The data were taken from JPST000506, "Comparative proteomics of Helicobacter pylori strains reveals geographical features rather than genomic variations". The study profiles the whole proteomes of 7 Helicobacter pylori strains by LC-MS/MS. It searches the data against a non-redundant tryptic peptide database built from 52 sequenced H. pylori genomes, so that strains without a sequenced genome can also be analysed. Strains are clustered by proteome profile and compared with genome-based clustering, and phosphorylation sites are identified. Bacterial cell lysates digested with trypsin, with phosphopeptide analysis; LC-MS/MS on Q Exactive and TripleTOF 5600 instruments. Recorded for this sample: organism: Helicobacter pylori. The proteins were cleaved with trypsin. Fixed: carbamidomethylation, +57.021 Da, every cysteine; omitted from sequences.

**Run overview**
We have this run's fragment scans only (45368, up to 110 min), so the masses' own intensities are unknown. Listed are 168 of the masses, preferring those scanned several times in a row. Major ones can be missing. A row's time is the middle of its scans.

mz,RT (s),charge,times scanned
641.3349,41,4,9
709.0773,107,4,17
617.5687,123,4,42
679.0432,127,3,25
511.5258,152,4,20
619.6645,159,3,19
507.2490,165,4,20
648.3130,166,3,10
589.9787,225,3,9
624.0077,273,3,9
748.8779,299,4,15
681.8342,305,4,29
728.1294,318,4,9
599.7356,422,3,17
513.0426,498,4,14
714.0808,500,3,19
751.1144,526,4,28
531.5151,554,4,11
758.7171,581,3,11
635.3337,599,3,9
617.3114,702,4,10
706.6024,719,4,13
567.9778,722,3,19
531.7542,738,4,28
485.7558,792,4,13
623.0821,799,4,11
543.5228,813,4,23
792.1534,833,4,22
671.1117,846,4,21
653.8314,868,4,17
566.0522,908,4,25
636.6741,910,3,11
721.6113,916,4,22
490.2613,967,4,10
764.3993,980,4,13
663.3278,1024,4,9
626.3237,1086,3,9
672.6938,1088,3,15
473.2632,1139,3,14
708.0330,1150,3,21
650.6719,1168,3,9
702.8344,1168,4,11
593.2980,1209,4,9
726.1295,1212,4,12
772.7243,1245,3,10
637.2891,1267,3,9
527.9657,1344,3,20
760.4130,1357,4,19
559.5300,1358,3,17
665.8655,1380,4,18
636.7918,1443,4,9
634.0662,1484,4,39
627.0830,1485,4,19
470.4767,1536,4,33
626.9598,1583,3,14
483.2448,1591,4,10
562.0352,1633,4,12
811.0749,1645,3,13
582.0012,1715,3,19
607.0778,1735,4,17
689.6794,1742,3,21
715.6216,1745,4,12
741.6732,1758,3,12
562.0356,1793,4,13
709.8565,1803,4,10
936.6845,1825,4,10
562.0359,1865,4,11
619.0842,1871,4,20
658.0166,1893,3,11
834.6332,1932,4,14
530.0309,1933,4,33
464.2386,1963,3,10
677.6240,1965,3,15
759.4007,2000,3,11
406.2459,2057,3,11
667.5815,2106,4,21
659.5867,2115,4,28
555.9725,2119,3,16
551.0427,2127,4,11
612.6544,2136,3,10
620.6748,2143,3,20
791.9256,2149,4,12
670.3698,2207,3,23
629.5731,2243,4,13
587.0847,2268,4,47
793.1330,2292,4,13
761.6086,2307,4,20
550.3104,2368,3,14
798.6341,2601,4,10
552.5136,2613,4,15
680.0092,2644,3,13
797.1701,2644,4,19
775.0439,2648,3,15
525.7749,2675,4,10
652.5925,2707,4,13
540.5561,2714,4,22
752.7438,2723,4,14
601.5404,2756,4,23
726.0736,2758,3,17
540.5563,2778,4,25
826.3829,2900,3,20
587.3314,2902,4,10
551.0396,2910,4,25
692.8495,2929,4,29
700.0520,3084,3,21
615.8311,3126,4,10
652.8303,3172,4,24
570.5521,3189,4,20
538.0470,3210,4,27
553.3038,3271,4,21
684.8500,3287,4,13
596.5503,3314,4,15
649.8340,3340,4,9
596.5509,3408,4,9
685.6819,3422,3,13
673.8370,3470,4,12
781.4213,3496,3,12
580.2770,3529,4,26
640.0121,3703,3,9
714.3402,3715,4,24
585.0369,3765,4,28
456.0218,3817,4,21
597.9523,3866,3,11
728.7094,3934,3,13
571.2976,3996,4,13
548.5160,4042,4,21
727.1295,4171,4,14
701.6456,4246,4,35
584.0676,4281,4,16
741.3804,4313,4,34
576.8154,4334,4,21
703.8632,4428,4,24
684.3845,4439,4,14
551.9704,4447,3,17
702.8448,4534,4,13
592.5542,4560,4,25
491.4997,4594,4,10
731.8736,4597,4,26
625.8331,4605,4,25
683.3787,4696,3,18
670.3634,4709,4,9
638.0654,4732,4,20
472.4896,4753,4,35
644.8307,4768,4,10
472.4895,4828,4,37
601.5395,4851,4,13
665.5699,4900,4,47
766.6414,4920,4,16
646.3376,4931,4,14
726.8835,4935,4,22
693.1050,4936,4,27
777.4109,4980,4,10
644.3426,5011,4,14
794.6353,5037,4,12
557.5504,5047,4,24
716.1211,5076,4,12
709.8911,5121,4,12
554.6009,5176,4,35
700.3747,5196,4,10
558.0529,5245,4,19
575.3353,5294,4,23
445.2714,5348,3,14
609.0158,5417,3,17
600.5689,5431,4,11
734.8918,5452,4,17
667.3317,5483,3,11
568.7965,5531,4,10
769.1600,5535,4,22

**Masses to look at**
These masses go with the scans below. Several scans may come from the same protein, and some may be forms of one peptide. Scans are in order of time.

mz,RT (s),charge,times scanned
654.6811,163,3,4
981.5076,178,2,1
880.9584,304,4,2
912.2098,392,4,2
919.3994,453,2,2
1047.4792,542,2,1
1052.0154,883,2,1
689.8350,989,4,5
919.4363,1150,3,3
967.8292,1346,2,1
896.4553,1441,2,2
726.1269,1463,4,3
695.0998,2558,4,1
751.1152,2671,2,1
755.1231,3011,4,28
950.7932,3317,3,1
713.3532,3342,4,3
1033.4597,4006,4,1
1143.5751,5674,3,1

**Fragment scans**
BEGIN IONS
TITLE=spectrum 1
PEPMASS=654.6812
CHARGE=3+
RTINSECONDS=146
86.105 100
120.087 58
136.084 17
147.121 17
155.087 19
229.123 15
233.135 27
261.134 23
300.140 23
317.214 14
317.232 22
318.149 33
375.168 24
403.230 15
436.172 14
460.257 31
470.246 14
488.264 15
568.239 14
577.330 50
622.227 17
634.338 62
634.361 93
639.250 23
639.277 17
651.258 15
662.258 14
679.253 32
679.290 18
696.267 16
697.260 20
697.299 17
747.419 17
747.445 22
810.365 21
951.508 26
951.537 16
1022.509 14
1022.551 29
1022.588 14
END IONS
Sequence: EDLNNAGLIAGFIGPYGLK (very likely, 90%)
Protein: a variant or close relative of Proline--tRNA ligase (proS, P56124)
Matched peaks: 317.214 -> y3 | 577.330 -> y5 | 634.361 -> y6 | 747.445 -> y7 | 951.537 -> y9 | 1022.551 -> y10 | 568.239 -> b5-H2O | 639.277 -> b6-H2O | 696.267 -> b7-H2O | 697.260 -> b7-NH3 | 810.365 -> b8-NH3 | 318.149 -> int GPY | 375.168 -> int GPYG

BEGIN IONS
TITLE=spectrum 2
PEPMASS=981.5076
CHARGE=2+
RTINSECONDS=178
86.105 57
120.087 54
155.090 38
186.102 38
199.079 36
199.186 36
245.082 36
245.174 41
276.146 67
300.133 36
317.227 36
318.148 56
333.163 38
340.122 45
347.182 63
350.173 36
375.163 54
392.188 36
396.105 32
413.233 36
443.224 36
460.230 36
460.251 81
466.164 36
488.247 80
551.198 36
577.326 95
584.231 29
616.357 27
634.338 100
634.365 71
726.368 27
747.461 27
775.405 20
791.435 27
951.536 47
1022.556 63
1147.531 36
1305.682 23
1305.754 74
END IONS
Same neutral mass as scan 1, at another charge. The peaks in common include that scan's y5, y6, y7, y9 and y10.
Sequence: EDLNNAGLIAGFIGPYGLK (very likely, 90%)
Protein: a variant or close relative of Proline--tRNA ligase (proS, P56124)
Matched peaks: 317.227 -> y3 | 577.326 -> y5 | 634.365 -> y6 | 747.461 -> y7 | 951.536 -> y9 | 1022.556 -> y10 | 1305.754 -> y13 | 245.082 -> b2 | 616.357 -> y12-NH3++ | 300.133 -> int NNA | 318.148 -> int GPY

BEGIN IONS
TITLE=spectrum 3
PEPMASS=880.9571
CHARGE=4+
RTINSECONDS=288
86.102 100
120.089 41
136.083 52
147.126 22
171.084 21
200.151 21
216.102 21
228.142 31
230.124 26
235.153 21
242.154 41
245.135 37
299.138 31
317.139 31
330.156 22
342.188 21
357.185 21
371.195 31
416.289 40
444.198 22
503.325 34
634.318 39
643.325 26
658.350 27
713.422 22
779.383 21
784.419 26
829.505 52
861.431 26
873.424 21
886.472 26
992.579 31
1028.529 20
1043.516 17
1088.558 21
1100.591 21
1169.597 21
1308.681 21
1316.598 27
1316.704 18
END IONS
Sequence: IQEVTGRPFVMANNLIEATQSTGAYVQVSGVLK (very likely, 90%)
Protein: Aspartate ammonia-lyase (aspA, Q9ZLI5)
Matched peaks: 416.289 -> y4 | 503.325 -> y5 | 829.505 -> y8 | 992.579 -> y9 | 1308.681 -> y13 | 242.154 -> b2 | 371.195 -> b3 | 784.419 -> b7 | 1028.529 -> b9 | 779.383 -> b14++ | 713.422 -> y7-NH3 | 299.138 -> int TQS-H2O | 317.139 -> int TQS

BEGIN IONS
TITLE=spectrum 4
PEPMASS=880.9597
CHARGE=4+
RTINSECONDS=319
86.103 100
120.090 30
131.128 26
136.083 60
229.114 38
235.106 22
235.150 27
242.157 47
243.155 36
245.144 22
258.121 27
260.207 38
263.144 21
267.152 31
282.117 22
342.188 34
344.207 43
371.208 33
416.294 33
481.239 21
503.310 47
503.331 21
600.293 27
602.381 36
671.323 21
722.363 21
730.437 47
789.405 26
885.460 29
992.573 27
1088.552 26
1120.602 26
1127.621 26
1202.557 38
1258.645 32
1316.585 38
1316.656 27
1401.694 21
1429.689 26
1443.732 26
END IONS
The same precursor as scan 3. Shared peaks include that scan's b2, y4 and y9.
Sequence: IQEVTGRPFVMANNLIEATQSTGAYVQVSGVLK (very likely, 90%)
Protein: Aspartate ammonia-lyase (aspA, Q9ZLI5)
Matched peaks: 416.294 -> y4 | 503.310 -> y5 | 602.381 -> y6 | 730.437 -> y7 | 992.573 -> y9 | 1120.602 -> y11 | 242.157 -> b2 | 1127.621 -> b10 | 1258.645 -> b11 | 1443.732 -> b13 | 722.363 -> b13++ | 243.155 -> y5-H2O++

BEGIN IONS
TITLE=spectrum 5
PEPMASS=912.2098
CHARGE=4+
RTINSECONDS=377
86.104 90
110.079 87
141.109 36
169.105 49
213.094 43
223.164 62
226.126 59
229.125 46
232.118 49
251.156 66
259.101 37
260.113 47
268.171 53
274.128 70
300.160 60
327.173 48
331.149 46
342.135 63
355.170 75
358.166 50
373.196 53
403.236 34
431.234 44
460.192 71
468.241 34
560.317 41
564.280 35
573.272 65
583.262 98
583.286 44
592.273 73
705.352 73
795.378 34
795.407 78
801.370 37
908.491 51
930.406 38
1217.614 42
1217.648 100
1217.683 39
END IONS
Sequence: ICVAEVEEIVPAGELDPDEIHLPGIYVQHIYK (toss-up, 60%)
Protein: Succinyl-CoA:3-ketoacid coenzyme A transferase subunit A (scoA, Q9ZLE3), if the peptide is right
Matched peaks: 560.317 -> y4 | 1217.683 -> y10 | 274.128 -> b2 | 373.196 -> b3 | 573.272 -> b5 | 801.370 -> b7 | 930.406 -> b8 | 355.170 -> b3-H2O

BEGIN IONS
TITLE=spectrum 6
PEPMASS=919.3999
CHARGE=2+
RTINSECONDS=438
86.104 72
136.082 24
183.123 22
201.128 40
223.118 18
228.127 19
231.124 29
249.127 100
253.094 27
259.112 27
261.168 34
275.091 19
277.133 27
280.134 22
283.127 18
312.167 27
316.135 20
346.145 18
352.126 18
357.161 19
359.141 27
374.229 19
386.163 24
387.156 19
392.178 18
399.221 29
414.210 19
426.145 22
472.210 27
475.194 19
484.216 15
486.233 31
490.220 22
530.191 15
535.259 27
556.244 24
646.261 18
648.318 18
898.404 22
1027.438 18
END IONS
Sequence: EFINCFESYLDCIK (very likely, 90%)
Protein: Toprim domain-containing protein (C2842_05555, A0AAC8N181)
Matched peaks: 535.259 -> y4 | 648.318 -> y5 | 898.404 -> y7 | 1027.438 -> b8 | 259.112 -> b2-H2O | 486.233 -> b4-H2O | 646.261 -> b5-H2O | 249.127 -> a2 | 392.178 -> int YLD

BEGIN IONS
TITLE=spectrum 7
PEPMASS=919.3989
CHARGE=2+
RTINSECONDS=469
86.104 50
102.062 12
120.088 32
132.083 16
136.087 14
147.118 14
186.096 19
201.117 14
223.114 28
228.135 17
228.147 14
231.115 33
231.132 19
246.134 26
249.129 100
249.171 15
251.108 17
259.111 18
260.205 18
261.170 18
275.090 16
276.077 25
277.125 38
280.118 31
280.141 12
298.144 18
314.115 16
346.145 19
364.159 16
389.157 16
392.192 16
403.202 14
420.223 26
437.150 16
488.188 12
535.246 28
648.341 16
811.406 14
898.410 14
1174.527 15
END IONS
Sequence: EFINCFESYLDCIK (near certain, 99%)
Protein: Toprim domain-containing protein (C2842_05555, A0AAC8N181)
Matched peaks: 147.118 -> y1 | 260.205 -> y2 | 420.223 -> y3 | 535.246 -> y4 | 648.341 -> y5 | 811.406 -> y6 | 898.410 -> y7 | 1174.527 -> y9 | 277.125 -> b2 | 403.202 -> y3-NH3 | 259.111 -> b2-H2O | 249.129 -> a2 | 389.157 -> int LDC | 437.150 -> int CFE

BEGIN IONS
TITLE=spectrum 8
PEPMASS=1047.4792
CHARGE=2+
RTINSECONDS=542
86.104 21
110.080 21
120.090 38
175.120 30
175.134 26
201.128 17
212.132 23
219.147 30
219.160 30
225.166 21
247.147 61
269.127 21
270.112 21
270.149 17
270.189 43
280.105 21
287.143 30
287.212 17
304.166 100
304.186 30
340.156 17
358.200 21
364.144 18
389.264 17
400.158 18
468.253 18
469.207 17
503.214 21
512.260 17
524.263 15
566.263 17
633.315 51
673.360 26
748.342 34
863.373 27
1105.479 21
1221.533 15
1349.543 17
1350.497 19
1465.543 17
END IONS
Sequence: FVGLVIDEDNQDDLTDER with an M+1 precursor (toss-up, 45%); or FVGLVIDEDN(deam)QDDLTDER (long shot, 10%); or FVGLVIDEDNQ(deam)DDLTDER (long shot, 5%)
Protein: Flavodoxin (fldA, Q9ZK53), if the peptide is right
Matched peaks (best match): 175.120 -> y1 | 633.315 -> y5 | 748.342 -> y6 | 863.373 -> y7 | 1105.479 -> y9 | 1349.543 -> y11 | 247.147 -> b2 | 304.166 -> b3 | 287.143 -> y2-NH3 | 503.214 -> y4-NH3 | 219.147 -> a2

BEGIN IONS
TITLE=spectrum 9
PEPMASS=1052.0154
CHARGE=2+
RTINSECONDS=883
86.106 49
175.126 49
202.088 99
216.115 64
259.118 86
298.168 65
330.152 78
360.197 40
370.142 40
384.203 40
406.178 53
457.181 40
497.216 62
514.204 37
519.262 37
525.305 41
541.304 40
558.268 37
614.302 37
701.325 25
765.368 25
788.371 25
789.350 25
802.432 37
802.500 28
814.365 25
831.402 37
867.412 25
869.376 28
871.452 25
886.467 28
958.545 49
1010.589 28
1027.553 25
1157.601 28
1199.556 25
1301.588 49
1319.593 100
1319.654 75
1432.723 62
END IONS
Sequence: NSGAILDIGSGCGVLGLLCAR (very likely, 90%)
Protein: tRNA1(Val) (Adenine(37)-N6)-methyltransferase (RGC53_01860, A0AAW8XCX9)
Matched peaks: 175.126 -> y1 | 406.178 -> y3 | 519.262 -> y4 | 802.432 -> y7 | 958.545 -> y9 | 1319.654 -> y13 | 1432.723 -> y14 | 202.088 -> b2 | 330.152 -> b4 | 1301.588 -> b14 | 765.368 -> y15-H2O++

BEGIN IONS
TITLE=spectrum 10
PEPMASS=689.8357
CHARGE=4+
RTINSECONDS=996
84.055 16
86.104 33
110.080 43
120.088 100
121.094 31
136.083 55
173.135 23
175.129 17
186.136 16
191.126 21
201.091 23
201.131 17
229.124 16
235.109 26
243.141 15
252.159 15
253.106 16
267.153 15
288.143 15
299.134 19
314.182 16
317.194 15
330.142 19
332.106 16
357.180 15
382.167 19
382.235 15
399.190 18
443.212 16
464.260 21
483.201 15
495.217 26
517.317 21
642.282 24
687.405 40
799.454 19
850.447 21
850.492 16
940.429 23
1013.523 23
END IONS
Sequence: IEHDFIGQMEISDEVYYGIQTLR (very likely, 90%)
Protein: Aspartate ammonia-lyase (aspA, Q9ZLI5)
Matched peaks: 517.317 -> y4 | 687.405 -> y6 | 850.492 -> y7 | 1013.523 -> y8 | 243.141 -> b2 | 495.217 -> b4 | 642.282 -> b5 | 940.429 -> b8 | 332.106 -> int SDE

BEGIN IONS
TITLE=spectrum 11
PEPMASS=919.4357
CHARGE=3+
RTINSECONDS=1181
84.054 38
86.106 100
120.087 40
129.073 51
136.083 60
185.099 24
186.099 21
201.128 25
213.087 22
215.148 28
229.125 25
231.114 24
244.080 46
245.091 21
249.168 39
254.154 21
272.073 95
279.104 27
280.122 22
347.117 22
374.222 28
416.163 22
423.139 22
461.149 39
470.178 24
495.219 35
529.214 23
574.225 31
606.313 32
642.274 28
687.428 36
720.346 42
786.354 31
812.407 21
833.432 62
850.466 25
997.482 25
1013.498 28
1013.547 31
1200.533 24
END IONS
Sequence: IEHDFIGQMEISDEVYYGIQTLR (very likely, 90%)
Protein: Aspartate ammonia-lyase (aspA, Q9ZLI5)
Matched peaks: 687.428 -> y6 | 850.466 -> y7 | 1013.547 -> y8 | 495.219 -> b4 | 642.274 -> b5 | 812.407 -> b7 | 1200.533 -> b10 | 833.432 -> y7-NH3

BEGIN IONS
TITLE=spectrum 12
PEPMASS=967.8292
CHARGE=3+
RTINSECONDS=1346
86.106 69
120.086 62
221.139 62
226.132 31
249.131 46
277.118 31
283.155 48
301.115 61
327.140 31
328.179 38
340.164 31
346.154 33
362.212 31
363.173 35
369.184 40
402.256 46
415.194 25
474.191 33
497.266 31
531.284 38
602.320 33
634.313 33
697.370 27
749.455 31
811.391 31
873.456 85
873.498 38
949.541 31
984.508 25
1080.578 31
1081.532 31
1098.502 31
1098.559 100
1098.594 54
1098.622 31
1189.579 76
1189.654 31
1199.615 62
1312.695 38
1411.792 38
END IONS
Sequence: IFESQMLNGEIEVVLTPQGTLAENLR (very likely, 90%)
Protein: Succinyl-CoA:3-ketoacid coenzyme A transferase subunit A (scoA, Q9ZLE3)
Matched peaks: 402.256 -> y3 | 531.284 -> y4 | 602.320 -> y5 | 873.498 -> y8 | 1098.594 -> y10 | 1199.615 -> y11 | 1312.695 -> y12 | 1411.792 -> y13 | 984.508 -> y9-NH3 | 1080.578 -> y10-H2O | 1081.532 -> y10-NH3 | 697.370 -> y13-H2O++ | 362.212 -> a3 | 301.115 -> int NGE | 497.266 -> int PQGTL

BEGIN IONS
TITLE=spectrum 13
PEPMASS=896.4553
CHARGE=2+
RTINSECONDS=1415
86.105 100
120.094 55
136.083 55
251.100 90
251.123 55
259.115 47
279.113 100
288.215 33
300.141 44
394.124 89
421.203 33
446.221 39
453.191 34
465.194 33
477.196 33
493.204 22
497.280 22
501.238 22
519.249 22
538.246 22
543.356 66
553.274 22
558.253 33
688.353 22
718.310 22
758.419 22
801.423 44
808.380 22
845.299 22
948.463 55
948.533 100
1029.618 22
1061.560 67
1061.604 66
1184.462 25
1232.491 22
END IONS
Sequence: MADKEILIFVEGPSDK (likely, 80%)
Protein: Toprim domain-containing protein (C2842_05555, A0AAC8N181), if the peptide is right
Matched peaks: 446.221 -> b4 | 688.353 -> b6 | 801.423 -> b7 | 1061.560 -> b9

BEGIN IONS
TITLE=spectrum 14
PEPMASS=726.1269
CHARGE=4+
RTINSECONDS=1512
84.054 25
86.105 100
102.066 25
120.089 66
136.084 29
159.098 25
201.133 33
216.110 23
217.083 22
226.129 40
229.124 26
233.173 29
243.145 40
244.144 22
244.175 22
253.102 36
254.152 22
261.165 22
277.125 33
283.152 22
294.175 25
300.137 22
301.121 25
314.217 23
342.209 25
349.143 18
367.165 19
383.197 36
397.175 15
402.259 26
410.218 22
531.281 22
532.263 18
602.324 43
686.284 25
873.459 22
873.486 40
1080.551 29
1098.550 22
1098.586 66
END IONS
The same neutral mass as scan 12, at another charge, but 3 min later. Recurring here: scan 12's y3, y4, y5, y8 and y10.
Sequence: IFESQMLNGEIEVVLTPQGTLAENLR (toss-up, 60%)
Protein: Succinyl-CoA:3-ketoacid coenzyme A transferase subunit A (scoA, Q9ZLE3), if the peptide is right
Matched peaks: 402.259 -> y3 | 531.281 -> y4 | 602.324 -> y5 | 873.486 -> y8 | 1098.586 -> y10 | 261.165 -> b2 | 1080.551 -> y10-H2O | 243.145 -> b2-H2O | 233.173 -> a2 | 342.209 -> int IEV

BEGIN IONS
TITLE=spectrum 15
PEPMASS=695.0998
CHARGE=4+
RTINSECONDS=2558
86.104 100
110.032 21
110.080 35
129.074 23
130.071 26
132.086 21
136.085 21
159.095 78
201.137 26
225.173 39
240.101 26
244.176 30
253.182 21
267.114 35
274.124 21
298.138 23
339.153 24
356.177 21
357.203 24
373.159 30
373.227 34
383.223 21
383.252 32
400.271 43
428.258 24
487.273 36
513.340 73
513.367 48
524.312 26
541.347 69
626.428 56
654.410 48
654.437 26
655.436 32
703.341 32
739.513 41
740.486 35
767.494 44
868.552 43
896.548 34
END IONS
Sequence: RLSALLLEQEYLEHSNLYDWLN(deam)G (toss-up, 40%); or RLSALLLEQEYLEHSNLYDWLNG with an M+1 precursor (long shot, 15%)
Either deamidation, or the instrument picked a heavier isotope.
Protein: ATP-dependent metallopeptidase FtsH/Yme1/Tma family protein (F7218_00915, A0A7K1NZ14), if the peptide is right
Matched peaks (best match): 428.258 -> b4 | 541.347 -> b5 | 654.437 -> b6 | 767.494 -> b7 | 896.548 -> b8 | 524.312 -> b5-NH3 | 513.340 -> a5 | 626.428 -> a6 | 739.513 -> a7 | 868.552 -> a8

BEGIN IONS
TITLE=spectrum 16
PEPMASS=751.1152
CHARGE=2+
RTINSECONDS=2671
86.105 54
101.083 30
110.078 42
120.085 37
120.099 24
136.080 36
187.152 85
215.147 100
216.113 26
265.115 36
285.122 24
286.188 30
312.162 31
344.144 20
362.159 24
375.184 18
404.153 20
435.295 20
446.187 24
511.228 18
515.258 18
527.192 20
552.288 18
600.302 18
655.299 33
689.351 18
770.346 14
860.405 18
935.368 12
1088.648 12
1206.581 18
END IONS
Sequence: unidentified

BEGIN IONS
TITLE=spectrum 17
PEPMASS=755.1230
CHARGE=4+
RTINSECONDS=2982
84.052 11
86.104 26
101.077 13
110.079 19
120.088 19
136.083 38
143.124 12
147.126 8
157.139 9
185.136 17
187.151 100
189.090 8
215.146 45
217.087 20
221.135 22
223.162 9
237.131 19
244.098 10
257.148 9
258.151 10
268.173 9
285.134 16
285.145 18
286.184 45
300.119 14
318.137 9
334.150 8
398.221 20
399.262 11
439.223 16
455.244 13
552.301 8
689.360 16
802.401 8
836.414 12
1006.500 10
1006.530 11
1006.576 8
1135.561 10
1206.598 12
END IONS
Sequence: TIALVGLGDQDTYSETFAEGIFHIYEK (very likely, 90%)
Protein: a variant or close relative of Flavodoxin (fldA, Q9ZK53)
Matched peaks: 439.223 -> y3 | 552.301 -> y4 | 689.360 -> y5 | 836.414 -> y6 | 1006.530 -> y8 | 1135.561 -> y9 | 1206.598 -> y10 | 215.146 -> b2 | 286.184 -> b3 | 399.262 -> b4 | 258.151 -> y2-H2O | 268.173 -> b3-H2O | 187.151 -> a2 | 1006.500 -> prec+++ | 285.134 -> int FH | 398.221 -> int IFH | 455.244 -> int GIFH

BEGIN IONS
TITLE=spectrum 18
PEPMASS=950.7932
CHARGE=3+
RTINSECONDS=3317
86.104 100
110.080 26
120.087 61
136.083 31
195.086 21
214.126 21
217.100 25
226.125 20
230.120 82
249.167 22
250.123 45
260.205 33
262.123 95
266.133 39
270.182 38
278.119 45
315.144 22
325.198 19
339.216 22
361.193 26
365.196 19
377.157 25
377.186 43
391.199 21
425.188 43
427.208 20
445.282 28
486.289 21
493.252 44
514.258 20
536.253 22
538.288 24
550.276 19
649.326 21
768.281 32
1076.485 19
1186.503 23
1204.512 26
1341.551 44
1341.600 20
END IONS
Sequence: VGIFNYITQFVNIHQEEEDENALK (very likely, 90%)
Protein: L-glutamate gamma-semialdehyde dehydrogenase (A0A6F8ESG6)
Matched peaks: 260.205 -> y2 | 445.282 -> y4 | 1076.485 -> y9 | 1341.600 -> y11 | 270.182 -> b3

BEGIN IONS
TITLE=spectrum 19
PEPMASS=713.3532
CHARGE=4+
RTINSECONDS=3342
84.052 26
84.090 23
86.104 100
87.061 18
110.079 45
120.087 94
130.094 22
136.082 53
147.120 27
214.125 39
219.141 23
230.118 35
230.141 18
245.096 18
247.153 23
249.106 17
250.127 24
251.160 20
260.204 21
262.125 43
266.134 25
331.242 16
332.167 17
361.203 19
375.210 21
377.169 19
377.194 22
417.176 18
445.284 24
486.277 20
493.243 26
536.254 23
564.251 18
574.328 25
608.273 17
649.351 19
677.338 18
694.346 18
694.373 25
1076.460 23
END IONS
Sequence: VGIFNYITQFVNIHQEEEDENALK (very likely, 90%)
Protein: L-glutamate gamma-semialdehyde dehydrogenase (A0A6F8ESG6)
Matched peaks: 147.120 -> y1 | 260.204 -> y2 | 331.242 -> y3 | 445.284 -> y4 | 574.328 -> y5 | 1076.460 -> y9 | 694.346 -> b6 | 677.338 -> b6-NH3

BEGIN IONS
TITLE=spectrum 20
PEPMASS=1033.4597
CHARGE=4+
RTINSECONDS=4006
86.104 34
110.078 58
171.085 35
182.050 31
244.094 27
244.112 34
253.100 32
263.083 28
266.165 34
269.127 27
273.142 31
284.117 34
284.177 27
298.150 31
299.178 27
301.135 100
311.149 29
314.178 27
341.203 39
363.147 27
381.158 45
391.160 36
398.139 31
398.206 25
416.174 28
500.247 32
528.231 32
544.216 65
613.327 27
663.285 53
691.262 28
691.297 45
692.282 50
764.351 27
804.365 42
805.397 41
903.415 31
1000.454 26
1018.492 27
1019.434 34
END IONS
Sequence: YHDQFIVDM(ox)VQGGAGTSTNMNM(ox)NEVIANLALEYMGHK (toss-up, 40%); or YHDQFIVDM(ox)VQGGAGTSTNM(ox)NMNEVIANLALEYMGHK (long shot, 35%); or YHDQFIVDMVQGGAGTSTNM(ox)NM(ox)NEVIANLALEYMGHK (long shot, 15%)
Localization is not certain.
Protein: a variant or close relative of Aspartate ammonia-lyase (aspA, Q9ZLI5)
Matched peaks (best match): 284.177 -> y2 | 341.203 -> y3 | 764.351 -> y6 | 301.135 -> b2 | 416.174 -> b3 | 544.216 -> b4 | 691.297 -> b5 | 804.365 -> b6 | 903.415 -> b7 | 1018.492 -> b8 | 1019.434 -> b19++ | 266.165 -> y2-H2O | 398.139 -> b3-H2O | 1000.454 -> b8-H2O | 273.142 -> a2 | 299.178 -> int IAN | 314.178 -> int ALE | 381.158 -> int HDQ | 528.231 -> int HDQF

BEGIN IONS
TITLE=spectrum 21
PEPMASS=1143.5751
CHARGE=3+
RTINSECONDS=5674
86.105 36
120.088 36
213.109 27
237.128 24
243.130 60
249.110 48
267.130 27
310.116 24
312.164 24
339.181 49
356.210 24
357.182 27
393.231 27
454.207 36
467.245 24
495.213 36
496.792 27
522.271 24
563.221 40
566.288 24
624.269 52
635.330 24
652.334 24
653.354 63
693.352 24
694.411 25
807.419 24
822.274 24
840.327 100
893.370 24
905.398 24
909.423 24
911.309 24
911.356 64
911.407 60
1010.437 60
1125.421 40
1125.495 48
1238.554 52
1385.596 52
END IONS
Sequence: VEEHETDAVDLFLILNQINQLNQVIETYK (very likely, 90%)
Protein: a variant or close relative of Low conductance mechanosensitive channel YnaI (ynaI, A0A2R4LCB7)
Matched peaks: 653.354 -> y5 | 495.213 -> b4 | 624.269 -> b5 | 840.327 -> b7 | 911.356 -> b8 | 1010.437 -> b9 | 1125.495 -> b10 | 563.221 -> b10++ | 1238.554 -> b11 | 1385.596 -> b12 | 522.271 -> y4-H2O | 635.330 -> y5-H2O | 893.370 -> b8-H2O | 911.407 -> b16-NH3++ | 243.130 -> int IE

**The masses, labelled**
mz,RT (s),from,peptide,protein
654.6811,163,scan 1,EDLNNAGLIAGFIGPYGLK,a variant or close relative of proS
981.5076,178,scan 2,EDLNNAGLIAGFIGPYGLK,a variant or close relative of proS
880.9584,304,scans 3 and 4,IQEVTGRPFVMANNLIEATQSTGAYVQVSGVLK,aspA
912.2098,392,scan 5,ICVAEVEEIVPAGELDPDEIHLPGIYVQHIYK (uncertain),"scoA, if the peptide is right"
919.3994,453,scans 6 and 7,EFINCFESYLDCIK,Toprim domain-containing protein (A0AAC8N181)
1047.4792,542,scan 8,FVGLVIDEDNQDDLTDER with an M+1 precursor (only a guess),"fldA, if the peptide is right"
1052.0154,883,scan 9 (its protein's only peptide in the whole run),NSGAILDIGSGCGVLGLLCAR,tRNA1(Val) (Adenine(37)-N6)-methyltransferase (A0AAW8XCX9) (rests on one peptide)
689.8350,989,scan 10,IEHDFIGQMEISDEVYYGIQTLR,aspA
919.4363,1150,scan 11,IEHDFIGQMEISDEVYYGIQTLR,aspA
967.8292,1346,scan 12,IFESQMLNGEIEVVLTPQGTLAENLR,scoA
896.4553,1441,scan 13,MADKEILIFVEGPSDK (uncertain),"Toprim domain-containing protein (A0AAC8N181), if the peptide is right"
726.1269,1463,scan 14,IFESQMLNGEIEVVLTPQGTLAENLR (uncertain),"scoA, if the peptide is right"
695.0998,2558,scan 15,RLSALLLEQEYLEHSNLYDWLN(deam)G (only a guess),"ATP-dependent metallopeptidase FtsH/Yme1/Tma family protein (A0A7K1NZ14), if the peptide is right"
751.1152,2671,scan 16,no label,-
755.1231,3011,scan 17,TIALVGLGDQDTYSETFAEGIFHIYEK,a variant or close relative of fldA
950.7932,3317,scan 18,VGIFNYITQFVNIHQEEEDENALK,L-glutamate gamma-semialdehyde dehydrogenase (A0A6F8ESG6)
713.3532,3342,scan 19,VGIFNYITQFVNIHQEEEDENALK,L-glutamate gamma-semialdehyde dehydrogenase (A0A6F8ESG6)
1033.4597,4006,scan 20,YHDQFIVDM(ox)VQGGAGTSTNMNM(ox)NEVIANLALEYMGHK (site uncertain),a variant or close relative of aspA
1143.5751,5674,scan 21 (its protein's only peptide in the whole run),VEEHETDAVDLFLILNQINQLNQVIETYK,a variant or close relative of ynaI (rests on one peptide)

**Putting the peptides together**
- Scans 3, 4, 10, 11 and 20: 3 peptides of Aspartate ammonia-lyase (aspA, Q9ZLI5) or of its close relatives.